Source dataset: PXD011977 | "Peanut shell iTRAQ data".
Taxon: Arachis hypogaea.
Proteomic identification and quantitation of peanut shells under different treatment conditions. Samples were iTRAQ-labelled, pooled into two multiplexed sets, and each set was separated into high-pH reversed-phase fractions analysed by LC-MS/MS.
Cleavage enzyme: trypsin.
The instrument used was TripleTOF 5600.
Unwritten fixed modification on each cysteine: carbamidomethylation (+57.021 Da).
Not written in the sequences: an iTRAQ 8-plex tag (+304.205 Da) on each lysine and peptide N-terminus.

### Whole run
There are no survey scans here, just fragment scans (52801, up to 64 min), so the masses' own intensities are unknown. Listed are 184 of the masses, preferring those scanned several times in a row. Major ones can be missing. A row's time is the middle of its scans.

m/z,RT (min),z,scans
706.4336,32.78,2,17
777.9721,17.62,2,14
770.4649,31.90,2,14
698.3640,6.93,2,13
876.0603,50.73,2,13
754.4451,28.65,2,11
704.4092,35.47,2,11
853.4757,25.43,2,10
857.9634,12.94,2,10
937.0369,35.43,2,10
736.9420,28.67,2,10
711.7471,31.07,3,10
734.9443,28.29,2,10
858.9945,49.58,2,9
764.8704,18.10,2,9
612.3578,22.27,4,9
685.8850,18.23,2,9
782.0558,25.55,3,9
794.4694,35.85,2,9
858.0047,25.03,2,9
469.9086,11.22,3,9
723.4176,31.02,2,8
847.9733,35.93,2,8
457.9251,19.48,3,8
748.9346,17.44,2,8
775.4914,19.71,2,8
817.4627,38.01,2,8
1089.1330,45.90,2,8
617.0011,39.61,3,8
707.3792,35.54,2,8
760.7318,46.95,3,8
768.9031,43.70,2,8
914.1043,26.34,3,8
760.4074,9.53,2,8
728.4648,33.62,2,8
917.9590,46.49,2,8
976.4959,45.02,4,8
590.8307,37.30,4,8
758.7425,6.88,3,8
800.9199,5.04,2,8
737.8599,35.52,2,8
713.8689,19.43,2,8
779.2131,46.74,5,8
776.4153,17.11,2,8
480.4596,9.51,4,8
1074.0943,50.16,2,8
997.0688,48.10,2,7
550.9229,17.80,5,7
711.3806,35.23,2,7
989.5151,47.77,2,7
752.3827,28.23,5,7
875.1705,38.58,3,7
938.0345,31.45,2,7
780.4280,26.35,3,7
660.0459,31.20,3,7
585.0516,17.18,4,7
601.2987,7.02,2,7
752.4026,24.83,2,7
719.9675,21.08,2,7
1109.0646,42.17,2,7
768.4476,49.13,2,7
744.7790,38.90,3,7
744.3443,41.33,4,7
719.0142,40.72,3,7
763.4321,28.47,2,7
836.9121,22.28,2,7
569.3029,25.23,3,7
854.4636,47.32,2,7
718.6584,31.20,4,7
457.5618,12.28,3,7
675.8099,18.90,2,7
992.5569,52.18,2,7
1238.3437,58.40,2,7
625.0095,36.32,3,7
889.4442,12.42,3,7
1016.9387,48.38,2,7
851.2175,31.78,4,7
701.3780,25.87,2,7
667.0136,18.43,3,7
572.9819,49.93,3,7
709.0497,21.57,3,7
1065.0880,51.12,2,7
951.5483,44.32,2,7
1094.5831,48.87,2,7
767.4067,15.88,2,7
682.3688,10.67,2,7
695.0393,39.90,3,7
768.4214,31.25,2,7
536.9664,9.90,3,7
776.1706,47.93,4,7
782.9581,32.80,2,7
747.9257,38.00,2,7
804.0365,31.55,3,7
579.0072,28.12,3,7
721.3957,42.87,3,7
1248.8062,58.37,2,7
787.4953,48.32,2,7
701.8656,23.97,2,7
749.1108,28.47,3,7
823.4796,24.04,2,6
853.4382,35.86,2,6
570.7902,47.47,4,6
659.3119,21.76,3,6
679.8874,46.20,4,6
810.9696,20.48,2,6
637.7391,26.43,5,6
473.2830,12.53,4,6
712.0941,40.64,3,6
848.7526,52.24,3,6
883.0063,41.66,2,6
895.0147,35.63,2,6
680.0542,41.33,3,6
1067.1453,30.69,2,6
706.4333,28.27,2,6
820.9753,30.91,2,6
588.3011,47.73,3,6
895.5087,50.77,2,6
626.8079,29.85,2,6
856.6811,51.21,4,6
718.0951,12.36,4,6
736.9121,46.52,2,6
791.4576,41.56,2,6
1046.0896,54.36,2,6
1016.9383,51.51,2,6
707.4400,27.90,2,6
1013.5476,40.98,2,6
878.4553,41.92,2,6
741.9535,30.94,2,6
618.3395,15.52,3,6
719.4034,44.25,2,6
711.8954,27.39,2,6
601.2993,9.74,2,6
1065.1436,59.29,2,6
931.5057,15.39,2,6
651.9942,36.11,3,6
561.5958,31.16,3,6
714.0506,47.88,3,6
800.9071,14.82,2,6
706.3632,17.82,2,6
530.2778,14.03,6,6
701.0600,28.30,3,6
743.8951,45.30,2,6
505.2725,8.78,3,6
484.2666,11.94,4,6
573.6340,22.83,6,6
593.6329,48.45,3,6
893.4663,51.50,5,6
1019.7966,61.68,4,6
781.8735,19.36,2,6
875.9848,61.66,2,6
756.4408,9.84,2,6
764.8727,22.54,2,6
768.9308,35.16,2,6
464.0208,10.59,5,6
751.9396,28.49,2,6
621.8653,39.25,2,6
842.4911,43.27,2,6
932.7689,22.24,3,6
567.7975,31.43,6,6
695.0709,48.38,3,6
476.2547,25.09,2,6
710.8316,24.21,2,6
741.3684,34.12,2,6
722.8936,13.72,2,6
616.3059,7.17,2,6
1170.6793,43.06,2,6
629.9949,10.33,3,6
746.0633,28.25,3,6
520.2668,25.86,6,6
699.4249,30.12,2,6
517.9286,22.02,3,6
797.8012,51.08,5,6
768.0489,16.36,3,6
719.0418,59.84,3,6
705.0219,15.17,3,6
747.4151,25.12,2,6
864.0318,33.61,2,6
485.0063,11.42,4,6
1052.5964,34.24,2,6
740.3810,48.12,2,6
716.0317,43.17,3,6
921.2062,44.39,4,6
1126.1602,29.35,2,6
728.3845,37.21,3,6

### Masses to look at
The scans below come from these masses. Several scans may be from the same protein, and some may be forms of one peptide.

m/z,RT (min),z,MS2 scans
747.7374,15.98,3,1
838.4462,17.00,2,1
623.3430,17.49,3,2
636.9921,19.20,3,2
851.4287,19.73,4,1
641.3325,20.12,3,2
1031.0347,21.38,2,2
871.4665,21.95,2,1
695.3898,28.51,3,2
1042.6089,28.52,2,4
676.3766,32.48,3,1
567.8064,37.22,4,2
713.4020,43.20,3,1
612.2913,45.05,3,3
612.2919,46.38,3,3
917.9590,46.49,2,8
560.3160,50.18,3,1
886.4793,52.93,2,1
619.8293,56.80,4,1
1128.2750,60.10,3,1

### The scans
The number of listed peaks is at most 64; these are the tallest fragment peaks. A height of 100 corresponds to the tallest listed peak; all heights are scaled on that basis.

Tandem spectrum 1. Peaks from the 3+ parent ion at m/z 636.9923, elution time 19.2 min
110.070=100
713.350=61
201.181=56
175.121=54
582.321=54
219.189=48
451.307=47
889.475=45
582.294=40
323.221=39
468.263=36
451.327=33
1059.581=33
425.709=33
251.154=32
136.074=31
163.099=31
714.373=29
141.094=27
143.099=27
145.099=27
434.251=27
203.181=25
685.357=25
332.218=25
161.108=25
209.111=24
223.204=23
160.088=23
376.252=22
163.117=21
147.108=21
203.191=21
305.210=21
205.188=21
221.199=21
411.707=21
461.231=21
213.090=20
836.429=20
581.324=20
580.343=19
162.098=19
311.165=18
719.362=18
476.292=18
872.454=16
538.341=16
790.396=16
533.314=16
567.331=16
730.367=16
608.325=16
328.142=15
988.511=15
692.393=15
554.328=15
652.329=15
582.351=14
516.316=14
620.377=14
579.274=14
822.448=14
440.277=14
Peak annotations: [(175.121, "y1"), (476.292, "y4"), (719.362, "y6"), (790.396, "y7"), (889.475, "y8"), (1059.581, "y10"), (582.321, "b2"), (713.350, "b3"), (425.709, "b4^2+"), (461.231, "b5^2+"), (872.454, "y8-NH3"), (440.277, "a1"), (554.328, "a2"), (685.357, "a3"), (110.070, "immonium H"), (136.074, "immonium Y")]
Match: YNMHAVVANELSTR
Match probability: 0.99
Runners-up: nothing close

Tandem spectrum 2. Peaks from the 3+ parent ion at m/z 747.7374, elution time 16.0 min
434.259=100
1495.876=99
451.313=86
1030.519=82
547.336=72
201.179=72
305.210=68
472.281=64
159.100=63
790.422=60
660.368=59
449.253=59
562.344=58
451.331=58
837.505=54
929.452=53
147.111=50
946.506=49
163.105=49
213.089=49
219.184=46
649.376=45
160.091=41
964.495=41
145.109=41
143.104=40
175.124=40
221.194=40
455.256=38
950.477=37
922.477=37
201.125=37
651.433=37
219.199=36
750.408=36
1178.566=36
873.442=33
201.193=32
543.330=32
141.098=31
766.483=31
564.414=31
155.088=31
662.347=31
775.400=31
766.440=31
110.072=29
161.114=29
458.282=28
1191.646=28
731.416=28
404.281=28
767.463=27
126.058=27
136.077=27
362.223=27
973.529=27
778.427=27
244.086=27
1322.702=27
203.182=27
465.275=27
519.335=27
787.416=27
Peak annotations: [(451.313, "y1"), (651.433, "y3"), (434.259, "b1"), (547.336, "b2"), (790.422, "b4"), (964.495, "b6"), (1178.566, "b8"), (519.335, "a2"), (305.210, "cleaved tag")]
Match: EIN(+0.98)QSSVDQVANSLK
Match probability: 0.70
Runners-up: EINQ(+0.98)SSVDQVANSLK [0.25]

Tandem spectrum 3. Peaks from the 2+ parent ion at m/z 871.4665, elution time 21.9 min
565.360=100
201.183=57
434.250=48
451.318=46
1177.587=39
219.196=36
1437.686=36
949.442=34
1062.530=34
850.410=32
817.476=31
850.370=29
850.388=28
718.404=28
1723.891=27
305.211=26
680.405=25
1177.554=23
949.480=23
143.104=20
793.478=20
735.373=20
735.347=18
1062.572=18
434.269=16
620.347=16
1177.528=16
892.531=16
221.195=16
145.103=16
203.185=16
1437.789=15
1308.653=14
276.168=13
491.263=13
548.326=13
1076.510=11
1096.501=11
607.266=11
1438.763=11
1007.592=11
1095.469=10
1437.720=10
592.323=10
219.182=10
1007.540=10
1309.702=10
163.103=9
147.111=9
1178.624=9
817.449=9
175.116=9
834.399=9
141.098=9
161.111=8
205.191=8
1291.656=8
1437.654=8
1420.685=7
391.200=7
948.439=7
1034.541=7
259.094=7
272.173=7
Peak annotations: [(451.318, "y1"), (565.360, "y2"), (793.478, "y4"), (892.531, "y5"), (1007.540, "y6"), (1308.653, "y8"), (434.250, "b1"), (735.373, "b3"), (850.388, "b4"), (949.442, "b5"), (1062.530, "b6"), (1177.554, "b7"), (548.326, "y2-NH3"), (1291.656, "y8-NH3"), (592.323, "a2"), (1034.541, "a6"), (305.211, "cleaved tag")]
Match: EWDDVLN(+0.98)NK
Match probability: 0.99
Runners-up: nothing close

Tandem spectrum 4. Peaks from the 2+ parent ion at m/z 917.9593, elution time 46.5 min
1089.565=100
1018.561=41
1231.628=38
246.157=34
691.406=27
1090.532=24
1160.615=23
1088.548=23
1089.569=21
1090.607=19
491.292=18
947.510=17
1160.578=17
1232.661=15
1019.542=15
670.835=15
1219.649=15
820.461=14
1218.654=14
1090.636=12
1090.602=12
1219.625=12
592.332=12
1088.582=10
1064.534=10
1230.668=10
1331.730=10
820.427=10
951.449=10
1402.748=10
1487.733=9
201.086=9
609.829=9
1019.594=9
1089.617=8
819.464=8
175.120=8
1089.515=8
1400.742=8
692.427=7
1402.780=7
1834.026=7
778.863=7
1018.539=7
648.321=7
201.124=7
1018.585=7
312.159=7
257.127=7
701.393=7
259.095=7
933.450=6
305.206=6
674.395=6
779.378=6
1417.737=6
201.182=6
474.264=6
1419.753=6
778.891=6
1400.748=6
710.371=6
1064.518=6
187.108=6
Peak annotations: [(820.427, "b4"), (670.835, "b8^2+"), (1487.733, "b9"), (933.450, "b5-H2O"), (779.378, "b10-NH3^2+")]
Match: YQHSMLFEFSIE
Match probability: 0.90
Runners-up: nothing close
Likely interfering peptide: WTVQQAAELSVAAPTIESSLDAR (3+), giving y1 175.120, y2 246.157, y4 474.264, b3 691.406, b4 819.464, b6 1018.561, b9 1331.730

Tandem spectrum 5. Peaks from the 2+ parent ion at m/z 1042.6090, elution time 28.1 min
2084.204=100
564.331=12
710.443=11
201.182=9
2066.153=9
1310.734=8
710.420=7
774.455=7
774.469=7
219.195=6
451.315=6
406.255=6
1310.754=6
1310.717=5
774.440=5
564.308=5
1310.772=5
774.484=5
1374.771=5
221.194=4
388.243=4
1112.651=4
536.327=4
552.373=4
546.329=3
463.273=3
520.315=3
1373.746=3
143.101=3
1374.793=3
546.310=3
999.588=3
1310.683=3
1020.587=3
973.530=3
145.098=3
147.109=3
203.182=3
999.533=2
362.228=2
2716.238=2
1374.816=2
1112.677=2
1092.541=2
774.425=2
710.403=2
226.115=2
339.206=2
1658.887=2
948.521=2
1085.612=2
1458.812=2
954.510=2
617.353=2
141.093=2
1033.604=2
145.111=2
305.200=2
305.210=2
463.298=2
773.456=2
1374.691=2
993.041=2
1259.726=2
Peak annotations: [(451.315, "y1"), (552.373, "y2"), (710.443, "y4"), (1085.612, "y7"), (1310.734, "y9"), (406.255, "b1"), (463.273, "b2"), (564.331, "b3"), (774.469, "b5"), (999.588, "b7"), (1112.651, "b8"), (1259.726, "b9"), (1374.771, "b10"), (954.510, "y6-H2O"), (546.310, "b3-H2O"), (536.327, "a3"), (1033.604, "prec-H2O^2+"), (339.206, "internal LPQ")]
Match: TGTPLPQLFDGTTK
Match probability: 0.99
Runners-up: nothing close

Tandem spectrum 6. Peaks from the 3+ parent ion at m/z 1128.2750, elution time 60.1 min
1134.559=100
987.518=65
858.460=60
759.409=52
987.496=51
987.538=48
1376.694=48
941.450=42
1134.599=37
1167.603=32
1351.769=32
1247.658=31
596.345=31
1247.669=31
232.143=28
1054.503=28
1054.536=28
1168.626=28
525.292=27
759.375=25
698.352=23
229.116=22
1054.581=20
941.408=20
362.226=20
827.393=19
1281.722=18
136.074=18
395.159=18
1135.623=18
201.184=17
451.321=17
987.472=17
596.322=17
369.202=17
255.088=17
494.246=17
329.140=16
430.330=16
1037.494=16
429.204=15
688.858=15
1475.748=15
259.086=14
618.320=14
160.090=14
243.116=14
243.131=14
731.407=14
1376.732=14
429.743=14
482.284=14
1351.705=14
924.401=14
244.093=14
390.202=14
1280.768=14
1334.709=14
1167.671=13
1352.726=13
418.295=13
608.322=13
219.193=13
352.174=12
Peak annotations: [(232.143, "y2"), (369.202, "y3"), (482.284, "y4"), (698.352, "y6"), (827.393, "y7"), (941.450, "y8"), (1054.536, "y9"), (1167.603, "y10"), (525.292, "b2"), (596.345, "b3"), (759.409, "b4"), (858.460, "b5"), (987.518, "b6"), (1134.559, "b7"), (1247.658, "b8"), (1376.694, "b9"), (1475.748, "b10"), (352.174, "y3-NH3"), (924.401, "y8-NH3"), (1037.494, "y9-NH3"), (1334.709, "y12-NH3"), (229.116, "internal VE"), (243.131, "internal LE"), (244.093, "internal NE"), (390.202, "internal EFL"), (136.074, "immonium Y")]
Match: GYAYVEFLEVEAVQEALLLNESELHGR
Match probability: 0.99
Runners-up: nothing close

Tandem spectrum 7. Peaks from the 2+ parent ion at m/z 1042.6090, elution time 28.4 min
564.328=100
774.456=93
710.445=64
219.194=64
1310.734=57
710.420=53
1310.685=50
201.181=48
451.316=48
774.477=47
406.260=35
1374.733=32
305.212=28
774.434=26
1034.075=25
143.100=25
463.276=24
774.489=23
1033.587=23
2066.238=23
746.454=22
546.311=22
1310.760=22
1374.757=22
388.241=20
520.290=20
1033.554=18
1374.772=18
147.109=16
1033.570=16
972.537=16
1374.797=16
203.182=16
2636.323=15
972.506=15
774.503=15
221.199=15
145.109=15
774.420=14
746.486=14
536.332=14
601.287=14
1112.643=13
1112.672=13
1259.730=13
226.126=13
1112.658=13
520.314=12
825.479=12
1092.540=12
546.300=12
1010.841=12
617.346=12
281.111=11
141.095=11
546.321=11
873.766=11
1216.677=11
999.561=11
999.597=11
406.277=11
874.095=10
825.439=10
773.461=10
The same precursor as scan 5 and at about the same time. The peaks in common include scan 5's b3, b5, b8, b9, b10, y1, y4 and y9.
Peak annotations: [(451.316, "y1"), (710.445, "y4"), (972.537, "y6"), (1310.734, "y9"), (406.260, "b1"), (463.276, "b2"), (564.328, "b3"), (774.477, "b5"), (999.561, "b7"), (1112.658, "b8"), (1259.730, "b9"), (1374.757, "b10"), (546.321, "b3-H2O"), (536.332, "a3"), (1033.587, "prec-H2O^2+"), (1034.075, "prec-NH3^2+"), (305.212, "cleaved tag")]
Match: TGTPLPQLFDGTTK
Match probability: 0.99
Runners-up: nothing close

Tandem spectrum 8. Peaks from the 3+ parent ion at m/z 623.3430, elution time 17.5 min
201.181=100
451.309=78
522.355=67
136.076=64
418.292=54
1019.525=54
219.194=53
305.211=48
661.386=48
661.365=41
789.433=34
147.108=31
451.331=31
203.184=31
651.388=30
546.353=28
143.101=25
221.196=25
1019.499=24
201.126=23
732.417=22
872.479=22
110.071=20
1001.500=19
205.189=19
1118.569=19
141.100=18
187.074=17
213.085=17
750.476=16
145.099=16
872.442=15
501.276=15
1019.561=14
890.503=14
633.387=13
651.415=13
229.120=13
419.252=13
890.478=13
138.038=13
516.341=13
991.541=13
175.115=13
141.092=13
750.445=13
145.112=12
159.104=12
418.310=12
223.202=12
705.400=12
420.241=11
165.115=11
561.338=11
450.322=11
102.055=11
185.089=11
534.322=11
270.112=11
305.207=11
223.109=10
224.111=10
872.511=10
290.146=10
Peak annotations: [(872.442, "y7"), (418.292, "b1"), (546.353, "b2"), (633.387, "b7^2+"), (305.211, "cleaved tag")]
Match: IQFFRIRCNGPR
Match probability: 0.20
Runners-up: QTILEAEGEAAK [0.15]

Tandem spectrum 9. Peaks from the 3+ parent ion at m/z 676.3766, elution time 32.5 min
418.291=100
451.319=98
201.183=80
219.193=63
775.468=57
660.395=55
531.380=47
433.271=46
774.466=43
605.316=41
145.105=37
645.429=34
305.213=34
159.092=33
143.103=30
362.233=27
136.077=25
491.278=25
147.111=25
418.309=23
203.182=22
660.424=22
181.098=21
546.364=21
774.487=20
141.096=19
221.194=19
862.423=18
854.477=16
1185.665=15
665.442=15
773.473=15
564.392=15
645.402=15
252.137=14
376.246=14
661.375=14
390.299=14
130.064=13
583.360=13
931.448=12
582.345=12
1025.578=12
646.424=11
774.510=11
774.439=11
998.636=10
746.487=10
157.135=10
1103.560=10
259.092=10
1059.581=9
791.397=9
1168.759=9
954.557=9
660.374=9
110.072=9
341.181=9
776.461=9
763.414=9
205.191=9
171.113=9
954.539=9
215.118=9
Peak annotations: [(451.319, "y1"), (564.392, "y2"), (665.442, "y3"), (583.360, "y8^2+"), (376.246, "b1"), (491.278, "b2"), (605.316, "b3"), (791.397, "b4"), (862.423, "b5"), (931.448, "b6-H2O"), (1103.560, "b8-H2O"), (159.092, "immonium W"), (305.213, "cleaved tag")]
Match: ADNWASATIQTLK
Match probability: 0.99
Runners-up: nothing close

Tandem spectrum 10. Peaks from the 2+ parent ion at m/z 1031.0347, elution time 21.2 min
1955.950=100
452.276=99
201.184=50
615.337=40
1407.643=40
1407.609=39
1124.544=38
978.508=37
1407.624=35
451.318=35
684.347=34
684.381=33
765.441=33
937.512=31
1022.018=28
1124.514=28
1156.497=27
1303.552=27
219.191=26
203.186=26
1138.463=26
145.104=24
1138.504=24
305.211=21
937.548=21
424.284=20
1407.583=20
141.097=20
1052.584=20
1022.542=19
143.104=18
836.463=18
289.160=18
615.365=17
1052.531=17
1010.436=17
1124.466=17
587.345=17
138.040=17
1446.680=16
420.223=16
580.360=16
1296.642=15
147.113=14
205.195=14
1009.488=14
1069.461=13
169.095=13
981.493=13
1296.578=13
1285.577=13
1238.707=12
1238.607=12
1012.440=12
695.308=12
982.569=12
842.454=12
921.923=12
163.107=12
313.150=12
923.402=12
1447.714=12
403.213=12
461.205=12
Peak annotations: [(451.318, "y1"), (937.548, "y5"), (1052.584, "y6"), (1296.642, "y8"), (1009.488, "b6"), (1124.514, "b7"), (981.493, "a6"), (1022.018, "prec-H2O^2+"), (305.211, "cleaved tag")]
Match: SMIEEN(+0.98)DINQMK
Match probability: 0.15
Runners-up: SMIEEN(+0.98)DLNQMK [0.15]

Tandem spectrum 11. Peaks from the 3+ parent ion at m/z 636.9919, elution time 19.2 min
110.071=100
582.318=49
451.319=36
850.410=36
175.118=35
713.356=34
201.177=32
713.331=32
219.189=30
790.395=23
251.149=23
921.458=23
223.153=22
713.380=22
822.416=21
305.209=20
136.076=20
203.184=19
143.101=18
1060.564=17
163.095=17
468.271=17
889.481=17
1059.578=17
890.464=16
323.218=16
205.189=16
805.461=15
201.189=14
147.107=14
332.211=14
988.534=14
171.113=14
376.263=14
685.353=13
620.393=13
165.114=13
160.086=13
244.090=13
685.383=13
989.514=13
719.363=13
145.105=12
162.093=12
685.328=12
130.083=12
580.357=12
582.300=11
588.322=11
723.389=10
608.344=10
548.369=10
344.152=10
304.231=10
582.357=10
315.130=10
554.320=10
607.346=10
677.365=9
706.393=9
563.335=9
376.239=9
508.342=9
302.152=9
Same precursor as scan 1 and at about the same time. The peaks in common include scan 1's b2, b3, y1, y6, y7, y8 and y10.
Peak annotations: [(175.118, "y1"), (719.363, "y6"), (790.395, "y7"), (889.481, "y8"), (988.534, "y9"), (1059.578, "y10"), (468.271, "b1"), (582.318, "b2"), (713.356, "b3"), (850.410, "b4"), (921.458, "b5"), (554.320, "a2"), (685.353, "a3"), (822.416, "a4"), (315.130, "internal ANE"), (110.071, "immonium H"), (136.076, "immonium Y"), (305.209, "cleaved tag")]
Match: YNMHAVVANELSTR
Match probability: 0.99
Runners-up: nothing close

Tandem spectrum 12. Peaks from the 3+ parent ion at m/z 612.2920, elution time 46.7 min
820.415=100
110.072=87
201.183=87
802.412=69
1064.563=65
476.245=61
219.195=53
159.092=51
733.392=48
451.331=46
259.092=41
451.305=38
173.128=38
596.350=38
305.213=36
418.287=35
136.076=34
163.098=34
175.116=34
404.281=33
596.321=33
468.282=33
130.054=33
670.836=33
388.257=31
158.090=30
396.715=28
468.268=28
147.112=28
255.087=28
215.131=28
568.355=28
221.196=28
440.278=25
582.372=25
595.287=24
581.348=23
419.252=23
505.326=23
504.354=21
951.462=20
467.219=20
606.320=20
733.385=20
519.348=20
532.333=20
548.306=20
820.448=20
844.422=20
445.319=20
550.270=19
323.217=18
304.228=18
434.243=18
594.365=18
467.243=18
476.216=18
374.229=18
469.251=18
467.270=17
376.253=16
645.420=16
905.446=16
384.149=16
Peak annotations: [(468.282, "b1"), (733.392, "b3"), (820.415, "b4"), (951.462, "b5"), (476.245, "b5^2+"), (1064.563, "b6"), (606.320, "b7^2+"), (670.836, "b8^2+"), (844.422, "b11^2+"), (802.412, "b4-H2O"), (440.278, "a1"), (110.072, "immonium H"), (136.076, "immonium Y"), (305.213, "cleaved tag")]
Match: YQHSMLFEFSIE
Match probability: 0.99
Runners-up: nothing close

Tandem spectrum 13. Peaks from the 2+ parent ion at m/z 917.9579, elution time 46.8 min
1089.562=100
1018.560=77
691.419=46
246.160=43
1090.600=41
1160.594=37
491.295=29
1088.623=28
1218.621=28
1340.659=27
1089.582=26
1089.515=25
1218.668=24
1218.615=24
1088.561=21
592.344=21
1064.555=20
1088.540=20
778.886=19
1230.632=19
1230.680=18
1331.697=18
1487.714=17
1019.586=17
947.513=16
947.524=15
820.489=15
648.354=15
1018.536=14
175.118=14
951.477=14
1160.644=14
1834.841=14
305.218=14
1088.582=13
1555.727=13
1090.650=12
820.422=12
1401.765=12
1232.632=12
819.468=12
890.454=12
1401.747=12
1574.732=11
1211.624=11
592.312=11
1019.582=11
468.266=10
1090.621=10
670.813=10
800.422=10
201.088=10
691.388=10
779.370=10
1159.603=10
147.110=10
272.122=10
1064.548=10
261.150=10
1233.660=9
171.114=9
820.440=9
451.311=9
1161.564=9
Same neutral mass as scan 12, in a different charge state and at about the same time. Shared peaks include scan 12's b4, b5 and b6.
Peak annotations: [(820.422, "b4"), (951.477, "b5"), (1064.548, "b6"), (1211.624, "b7"), (1340.659, "b8"), (1487.714, "b9"), (1574.732, "b10"), (778.886, "b10-H2O^2+"), (779.370, "b10-NH3^2+")]
Match: YQHSMLFEFSIE
Match probability: 0.90
Runners-up: nothing close
Likely interfering peptide: WTVQQAAELSVAAPTIESSLDAR (3+), giving y1 175.118, b4 819.468, y8 890.454, b5 947.524, b6 1018.560, y10 1088.561, y12 1230.632

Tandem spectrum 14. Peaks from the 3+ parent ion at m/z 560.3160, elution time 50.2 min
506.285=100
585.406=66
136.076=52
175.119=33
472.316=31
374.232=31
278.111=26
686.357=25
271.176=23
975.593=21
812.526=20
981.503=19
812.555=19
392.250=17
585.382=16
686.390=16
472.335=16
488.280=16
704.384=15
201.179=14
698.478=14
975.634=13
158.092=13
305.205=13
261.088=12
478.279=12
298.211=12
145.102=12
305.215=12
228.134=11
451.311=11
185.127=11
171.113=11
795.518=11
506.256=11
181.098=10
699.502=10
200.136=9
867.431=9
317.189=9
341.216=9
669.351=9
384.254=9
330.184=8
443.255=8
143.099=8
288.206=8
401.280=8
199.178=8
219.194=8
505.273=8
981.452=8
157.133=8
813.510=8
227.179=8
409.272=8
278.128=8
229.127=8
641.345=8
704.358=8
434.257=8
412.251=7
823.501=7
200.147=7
Peak annotations: [(175.119, "y1"), (288.206, "y2"), (401.280, "y3"), (472.316, "y4"), (585.406, "y5"), (698.478, "y6"), (812.526, "y7"), (975.593, "y8"), (392.250, "b1"), (506.285, "b2"), (704.384, "b4"), (867.431, "b5"), (981.503, "b6"), (158.092, "y1-NH3"), (271.176, "y2-NH3"), (384.254, "y3-NH3"), (795.518, "y7-NH3"), (488.280, "b2-H2O"), (686.390, "b4-H2O"), (157.133, "internal LA-CO"), (185.127, "internal LA"), (200.136, "internal NI-CO"), (228.134, "internal NI"), (278.111, "internal YN"), (298.211, "internal ILA"), (341.216, "internal NIL"), (412.251, "internal NILA"), (136.076, "immonium Y")]
Match: SNPTYNILALLR
Match probability: 0.99
Runners-up: nothing close

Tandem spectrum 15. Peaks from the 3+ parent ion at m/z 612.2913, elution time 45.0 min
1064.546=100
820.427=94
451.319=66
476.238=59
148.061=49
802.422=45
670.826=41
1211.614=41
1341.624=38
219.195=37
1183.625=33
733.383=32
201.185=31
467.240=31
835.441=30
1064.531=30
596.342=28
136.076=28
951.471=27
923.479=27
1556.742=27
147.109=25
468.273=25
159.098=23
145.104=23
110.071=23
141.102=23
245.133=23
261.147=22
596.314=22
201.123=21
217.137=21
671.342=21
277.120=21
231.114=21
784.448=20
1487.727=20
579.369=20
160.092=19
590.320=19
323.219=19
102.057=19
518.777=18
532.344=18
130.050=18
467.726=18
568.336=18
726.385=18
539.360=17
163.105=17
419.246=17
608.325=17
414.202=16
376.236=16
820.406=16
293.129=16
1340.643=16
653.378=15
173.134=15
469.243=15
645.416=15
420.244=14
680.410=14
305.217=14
The same precursor as scan 12, but 2 min earlier. Recurring here: that scan's b1, b3, b4, b5, b5^2+, b6 and b8^2+.
Peak annotations: [(148.061, "y1"), (261.147, "y2"), (468.273, "b1"), (596.342, "b2"), (733.383, "b3"), (820.427, "b4"), (951.471, "b5"), (476.238, "b5^2+"), (1064.546, "b6"), (1211.614, "b7"), (1340.643, "b8"), (670.826, "b8^2+"), (1487.727, "b9"), (130.050, "y1-H2O"), (802.422, "b4-H2O"), (467.240, "b5-H2O^2+"), (467.726, "b5-NH3^2+"), (1556.742, "b10-H2O"), (568.336, "a2"), (1183.625, "a7"), (201.123, "internal SI"), (217.137, "internal ML-CO"), (245.133, "internal ML"), (277.120, "internal FE"), (110.071, "immonium H"), (136.076, "immonium Y")]
Match: YQHSMLFEFSIE
Match probability: 0.99
Runners-up: nothing close

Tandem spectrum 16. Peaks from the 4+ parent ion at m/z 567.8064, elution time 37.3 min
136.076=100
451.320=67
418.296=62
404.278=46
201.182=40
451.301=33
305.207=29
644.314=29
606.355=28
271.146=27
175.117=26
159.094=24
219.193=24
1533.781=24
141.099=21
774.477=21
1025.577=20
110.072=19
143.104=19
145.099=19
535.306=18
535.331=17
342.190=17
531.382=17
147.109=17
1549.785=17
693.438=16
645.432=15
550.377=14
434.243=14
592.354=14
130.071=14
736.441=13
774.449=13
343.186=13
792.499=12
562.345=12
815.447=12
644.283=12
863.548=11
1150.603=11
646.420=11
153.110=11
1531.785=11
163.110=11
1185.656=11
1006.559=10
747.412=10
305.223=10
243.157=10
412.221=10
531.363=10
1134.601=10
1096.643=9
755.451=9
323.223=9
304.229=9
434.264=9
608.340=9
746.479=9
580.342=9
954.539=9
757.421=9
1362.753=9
Peak annotations: none
Match: unknown

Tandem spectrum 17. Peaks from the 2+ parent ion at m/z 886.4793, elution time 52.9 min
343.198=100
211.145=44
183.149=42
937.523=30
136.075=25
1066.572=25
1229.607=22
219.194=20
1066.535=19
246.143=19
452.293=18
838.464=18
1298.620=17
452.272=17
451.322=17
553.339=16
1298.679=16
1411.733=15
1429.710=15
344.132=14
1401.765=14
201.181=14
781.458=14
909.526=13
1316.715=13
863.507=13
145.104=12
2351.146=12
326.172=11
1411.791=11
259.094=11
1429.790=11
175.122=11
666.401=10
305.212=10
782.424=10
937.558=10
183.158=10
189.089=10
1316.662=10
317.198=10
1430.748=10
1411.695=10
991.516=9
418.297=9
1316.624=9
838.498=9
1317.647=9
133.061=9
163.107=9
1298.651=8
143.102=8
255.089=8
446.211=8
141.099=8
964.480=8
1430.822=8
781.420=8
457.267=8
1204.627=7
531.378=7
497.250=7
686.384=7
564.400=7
Peak annotations: [(133.061, "y1"), (246.143, "y2"), (343.198, "y3"), (991.516, "y9"), (553.339, "b2"), (666.401, "b3"), (838.464, "b5"), (937.523, "b6"), (1066.572, "b7"), (1316.662, "b9"), (326.172, "y3-NH3"), (1298.651, "b9-H2O"), (1411.733, "b10-H2O"), (136.075, "immonium Y"), (305.212, "cleaved tag")]
Match: FTLDGVEYSLPLN
Match probability: 0.99
Runners-up: nothing close

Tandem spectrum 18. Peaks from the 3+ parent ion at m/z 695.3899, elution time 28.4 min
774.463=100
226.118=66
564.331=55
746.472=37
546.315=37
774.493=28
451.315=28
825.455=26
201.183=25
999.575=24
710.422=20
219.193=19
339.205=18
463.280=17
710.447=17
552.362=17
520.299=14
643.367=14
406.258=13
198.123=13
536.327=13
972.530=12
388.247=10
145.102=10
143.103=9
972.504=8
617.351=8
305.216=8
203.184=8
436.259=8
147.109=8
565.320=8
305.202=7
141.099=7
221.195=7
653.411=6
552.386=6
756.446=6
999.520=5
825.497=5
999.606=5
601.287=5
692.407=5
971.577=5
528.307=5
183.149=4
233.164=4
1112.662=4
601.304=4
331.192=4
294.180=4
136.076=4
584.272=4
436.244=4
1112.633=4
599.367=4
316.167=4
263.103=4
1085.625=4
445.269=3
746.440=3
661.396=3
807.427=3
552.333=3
Same neutral mass as scan 5, at another charge and at about the same time. Recurring here: that scan's b3, b5, b7, b8, y1, y2, y4 and y7.
Peak annotations: [(451.315, "y1"), (552.362, "y2"), (653.411, "y3"), (710.447, "y4"), (825.455, "y5"), (972.530, "y6"), (1085.625, "y7"), (406.258, "b1"), (463.280, "b2"), (564.331, "b3"), (774.463, "b5"), (999.575, "b7"), (1112.662, "b8"), (445.269, "b2-H2O"), (546.315, "b3-H2O"), (643.367, "b4-H2O"), (756.446, "b5-H2O"), (536.327, "a3"), (746.472, "a5"), (971.577, "a7"), (198.123, "internal PQ-CO"), (226.118, "internal PQ"), (263.103, "internal FD")]
Match: TGTPLPQLFDGTTK
Match probability: 0.99
Runners-up: nothing close

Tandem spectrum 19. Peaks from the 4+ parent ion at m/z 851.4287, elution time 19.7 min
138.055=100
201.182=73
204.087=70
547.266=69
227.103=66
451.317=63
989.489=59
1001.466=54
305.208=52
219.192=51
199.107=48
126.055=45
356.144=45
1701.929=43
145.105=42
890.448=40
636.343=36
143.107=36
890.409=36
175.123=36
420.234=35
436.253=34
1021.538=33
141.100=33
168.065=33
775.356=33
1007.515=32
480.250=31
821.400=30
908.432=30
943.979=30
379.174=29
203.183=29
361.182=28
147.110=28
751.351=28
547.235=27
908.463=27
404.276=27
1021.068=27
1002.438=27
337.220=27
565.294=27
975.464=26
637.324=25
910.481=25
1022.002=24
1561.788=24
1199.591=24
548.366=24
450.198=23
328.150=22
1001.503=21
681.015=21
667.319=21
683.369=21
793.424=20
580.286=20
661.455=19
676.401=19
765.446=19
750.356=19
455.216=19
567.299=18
Peak annotations: [(361.182, "y3"), (775.356, "y7"), (1001.466, "y9"), (1561.788, "y11"), (943.979, "y14^2+"), (681.015, "y16^3+"), (436.253, "b1"), (565.294, "b2"), (636.343, "b3"), (821.400, "b5"), (908.432, "b6"), (1007.515, "b7"), (379.174, "y7-H2O^2+"), (890.448, "b6-H2O"), (989.489, "b7-H2O"), (356.144, "internal PEE")]
Match: MEANASVPEEPGPIDQKPEIDGEADR
Match probability: 0.90
Runners-up: nothing close

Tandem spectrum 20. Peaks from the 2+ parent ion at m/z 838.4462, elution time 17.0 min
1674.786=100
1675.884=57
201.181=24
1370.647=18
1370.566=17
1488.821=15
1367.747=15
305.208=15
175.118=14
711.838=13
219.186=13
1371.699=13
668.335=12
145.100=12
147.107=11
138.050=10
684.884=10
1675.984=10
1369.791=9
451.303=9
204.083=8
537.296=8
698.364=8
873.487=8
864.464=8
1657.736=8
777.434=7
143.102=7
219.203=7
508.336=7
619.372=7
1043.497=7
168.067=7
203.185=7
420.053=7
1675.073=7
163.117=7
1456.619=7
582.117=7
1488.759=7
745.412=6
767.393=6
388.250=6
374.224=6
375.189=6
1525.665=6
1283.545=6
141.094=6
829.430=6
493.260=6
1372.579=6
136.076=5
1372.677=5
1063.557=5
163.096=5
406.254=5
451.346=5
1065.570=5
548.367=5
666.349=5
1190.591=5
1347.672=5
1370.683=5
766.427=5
Peak annotations: [(508.336, "y2"), (766.427, "y4"), (406.254, "b1"), (537.296, "b2"), (668.335, "b3"), (619.372, "y3-H2O"), (829.430, "prec-H2O^2+"), (305.208, "cleaved tag")]
Match: TMMLEEEGK
Match probability: 0.90
Runners-up: nothing close

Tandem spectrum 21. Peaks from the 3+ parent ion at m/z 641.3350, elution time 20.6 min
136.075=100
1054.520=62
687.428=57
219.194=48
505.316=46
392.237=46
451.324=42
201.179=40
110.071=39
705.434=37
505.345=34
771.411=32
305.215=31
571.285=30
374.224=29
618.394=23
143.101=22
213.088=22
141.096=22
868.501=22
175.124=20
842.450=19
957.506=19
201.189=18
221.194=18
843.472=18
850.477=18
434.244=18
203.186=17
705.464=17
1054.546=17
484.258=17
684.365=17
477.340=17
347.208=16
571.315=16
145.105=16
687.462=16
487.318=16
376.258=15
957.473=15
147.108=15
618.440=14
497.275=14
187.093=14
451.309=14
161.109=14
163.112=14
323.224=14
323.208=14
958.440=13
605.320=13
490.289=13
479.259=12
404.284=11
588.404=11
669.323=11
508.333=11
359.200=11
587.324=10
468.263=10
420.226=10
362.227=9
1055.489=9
Peak annotations: [(347.208, "y3"), (484.258, "y4"), (571.285, "y5"), (684.365, "y6"), (771.411, "y7"), (842.450, "y8"), (957.473, "y9"), (1054.520, "y10"), (392.237, "b1"), (505.316, "b2"), (705.434, "b4"), (868.501, "b5"), (487.318, "b2-H2O"), (687.428, "b4-H2O"), (850.477, "b5-H2O"), (477.340, "a2"), (110.071, "immonium H"), (136.075, "immonium Y")]
Match: SLLSYPDASLSHATR
Match probability: 0.99
Runners-up: nothing close

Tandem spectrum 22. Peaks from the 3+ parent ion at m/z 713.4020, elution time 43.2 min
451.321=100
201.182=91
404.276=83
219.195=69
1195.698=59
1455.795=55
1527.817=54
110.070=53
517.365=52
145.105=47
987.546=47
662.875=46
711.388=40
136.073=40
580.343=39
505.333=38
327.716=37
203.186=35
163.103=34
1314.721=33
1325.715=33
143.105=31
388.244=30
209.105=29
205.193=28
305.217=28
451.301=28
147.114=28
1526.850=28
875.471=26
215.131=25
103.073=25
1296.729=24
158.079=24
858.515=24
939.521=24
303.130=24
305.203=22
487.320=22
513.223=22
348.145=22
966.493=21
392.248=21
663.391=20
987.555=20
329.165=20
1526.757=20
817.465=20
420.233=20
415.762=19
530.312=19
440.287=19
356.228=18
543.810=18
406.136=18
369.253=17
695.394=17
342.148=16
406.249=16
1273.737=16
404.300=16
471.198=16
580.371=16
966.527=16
Peak annotations: [(451.321, "y1"), (580.371, "y2"), (711.388, "y3"), (939.521, "y5"), (404.276, "b1"), (517.365, "b2"), (327.716, "b3^2+"), (356.228, "b4^2+"), (858.515, "b5"), (987.555, "b6"), (543.810, "b7^2+"), (1314.721, "b9"), (1296.729, "b9-H2O"), (471.198, "internal HGFE"), (110.070, "immonium H")]
Match: VIHGFEVLDLMEK
Match probability: 0.99
Runners-up: nothing close

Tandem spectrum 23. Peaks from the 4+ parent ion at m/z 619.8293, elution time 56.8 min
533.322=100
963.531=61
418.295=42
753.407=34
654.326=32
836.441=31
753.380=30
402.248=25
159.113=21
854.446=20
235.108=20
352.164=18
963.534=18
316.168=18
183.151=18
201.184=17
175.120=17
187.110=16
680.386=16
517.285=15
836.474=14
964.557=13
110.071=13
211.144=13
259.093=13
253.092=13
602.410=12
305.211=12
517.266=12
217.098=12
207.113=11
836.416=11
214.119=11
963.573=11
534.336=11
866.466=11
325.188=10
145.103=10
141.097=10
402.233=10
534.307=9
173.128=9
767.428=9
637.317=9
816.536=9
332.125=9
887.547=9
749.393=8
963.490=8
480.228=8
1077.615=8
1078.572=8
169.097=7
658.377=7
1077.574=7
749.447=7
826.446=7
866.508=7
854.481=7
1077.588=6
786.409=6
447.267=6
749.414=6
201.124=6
Peak annotations: [(175.120, "y1"), (402.248, "y3"), (517.266, "y4"), (654.326, "y5"), (753.407, "y6"), (963.534, "y8"), (1077.574, "y9"), (418.295, "b1"), (533.322, "b2"), (680.386, "b3"), (767.428, "b4"), (854.446, "b5"), (637.317, "y5-NH3"), (963.531, "y17-H2O^2+"), (749.414, "b4-H2O"), (836.441, "b5-H2O"), (1078.572, "b17-H2O^2+"), (173.128, "internal SI-CO"), (201.124, "internal SI"), (207.113, "internal FS-CO"), (211.144, "internal PI"), (214.119, "internal VN"), (217.098, "internal FS-H2O"), (235.108, "internal FS"), (253.092, "internal HD"), (325.188, "internal NPI"), (447.267, "internal PIVH"), (110.071, "immonium H"), (305.211, "cleaved tag")]
Match: IDFSSIFSVVNPIVHDVQR
Match probability: 0.99
Runners-up: nothing close

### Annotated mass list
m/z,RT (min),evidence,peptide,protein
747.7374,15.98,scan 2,EIN(+0.98)QSSVDQVANSLK (site uncertain),Protein SIEVE ELEMENT OCCLUSION B (A0A444XQB3)
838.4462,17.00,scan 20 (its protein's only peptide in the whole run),TMMLEEEGK,Uncharacterized protein (A0A445DBY4) (rests on one peptide)
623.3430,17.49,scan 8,IQFFRIRCNGPR (only a guess),-
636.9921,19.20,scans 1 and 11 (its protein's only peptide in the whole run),YNMHAVVANELSTR,DNA/pantothenate metabolism flavoprotein C-terminal domain-containing protein (A0A445AE71) (rests on one peptide)
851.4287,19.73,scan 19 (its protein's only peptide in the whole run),MEANASVPEEPGPIDQKPEIDGEADR,Beta-galactosidase (A0A444YGA2) (rests on one peptide)
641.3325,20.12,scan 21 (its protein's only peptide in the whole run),SLLSYPDASLSHATR,Multicopper oxidase (A0A444XV81) (rests on one peptide)
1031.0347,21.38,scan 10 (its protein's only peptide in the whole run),SMIEEN(+0.98)DINQMK (only a guess),"Cytochrome P450 (A0A445AAL9), if the peptide is right (rests on one peptide)"
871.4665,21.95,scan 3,EWDDVLN(+0.98)NK,Protein SIEVE ELEMENT OCCLUSION B (A0A444XQB3)
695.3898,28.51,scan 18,TGTPLPQLFDGTTK,Protein SIEVE ELEMENT OCCLUSION B (A0A444XQB3)
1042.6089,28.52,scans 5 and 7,TGTPLPQLFDGTTK,Protein SIEVE ELEMENT OCCLUSION B (A0A444XQB3)
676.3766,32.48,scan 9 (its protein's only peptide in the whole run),ADNWASATIQTLK,3-hydroxyisobutyryl-CoA hydrolase (A0A445BND1) (rests on one peptide)
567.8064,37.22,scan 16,no label,-
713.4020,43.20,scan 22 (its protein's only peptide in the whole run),VIHGFEVLDLMEK,Peptidyl-prolyl cis-trans isomerase (A0A445E9B6) (rests on one peptide)
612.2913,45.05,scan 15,YQHSMLFEFSIE,Aldose 1-epimerase (A0A445D1Z9)
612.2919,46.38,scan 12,YQHSMLFEFSIE,Aldose 1-epimerase (A0A445D1Z9)
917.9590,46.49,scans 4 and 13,YQHSMLFEFSIE,Aldose 1-epimerase (A0A445D1Z9)
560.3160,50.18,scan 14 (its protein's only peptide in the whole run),SNPTYNILALLR,HECT-type E3 ubiquitin transferase (A0A445E3E8) (rests on one peptide)
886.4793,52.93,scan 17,FTLDGVEYSLPLN,Aldose 1-epimerase (A0A445D1Z9)
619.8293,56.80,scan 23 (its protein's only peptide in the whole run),IDFSSIFSVVNPIVHDVQR,"Histidinol dehydrogenase, chloroplastic (A0A444WPM8) (rests on one peptide)"
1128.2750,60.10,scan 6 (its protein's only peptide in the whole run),GYAYVEFLEVEAVQEALLLNESELHGR,RRM domain-containing protein (A0A445DMT5) (rests on one peptide)

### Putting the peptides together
- Scans 2, 3, 5, 7 and 18: 3 peptides of Protein SIEVE ELEMENT OCCLUSION B (Ahy_B09g097957, A0A444XQB3). These scans cover residues 133-147, 282-295 and 358-366 of its 656 residues.
- Scans 4, 12, 13, 15 and 17: 2 peptides of Aldose 1-epimerase (Ahy_A05g022821, A0A445D1Z9). These scans cover residues 78-90 and 328-339 of its 339 residues.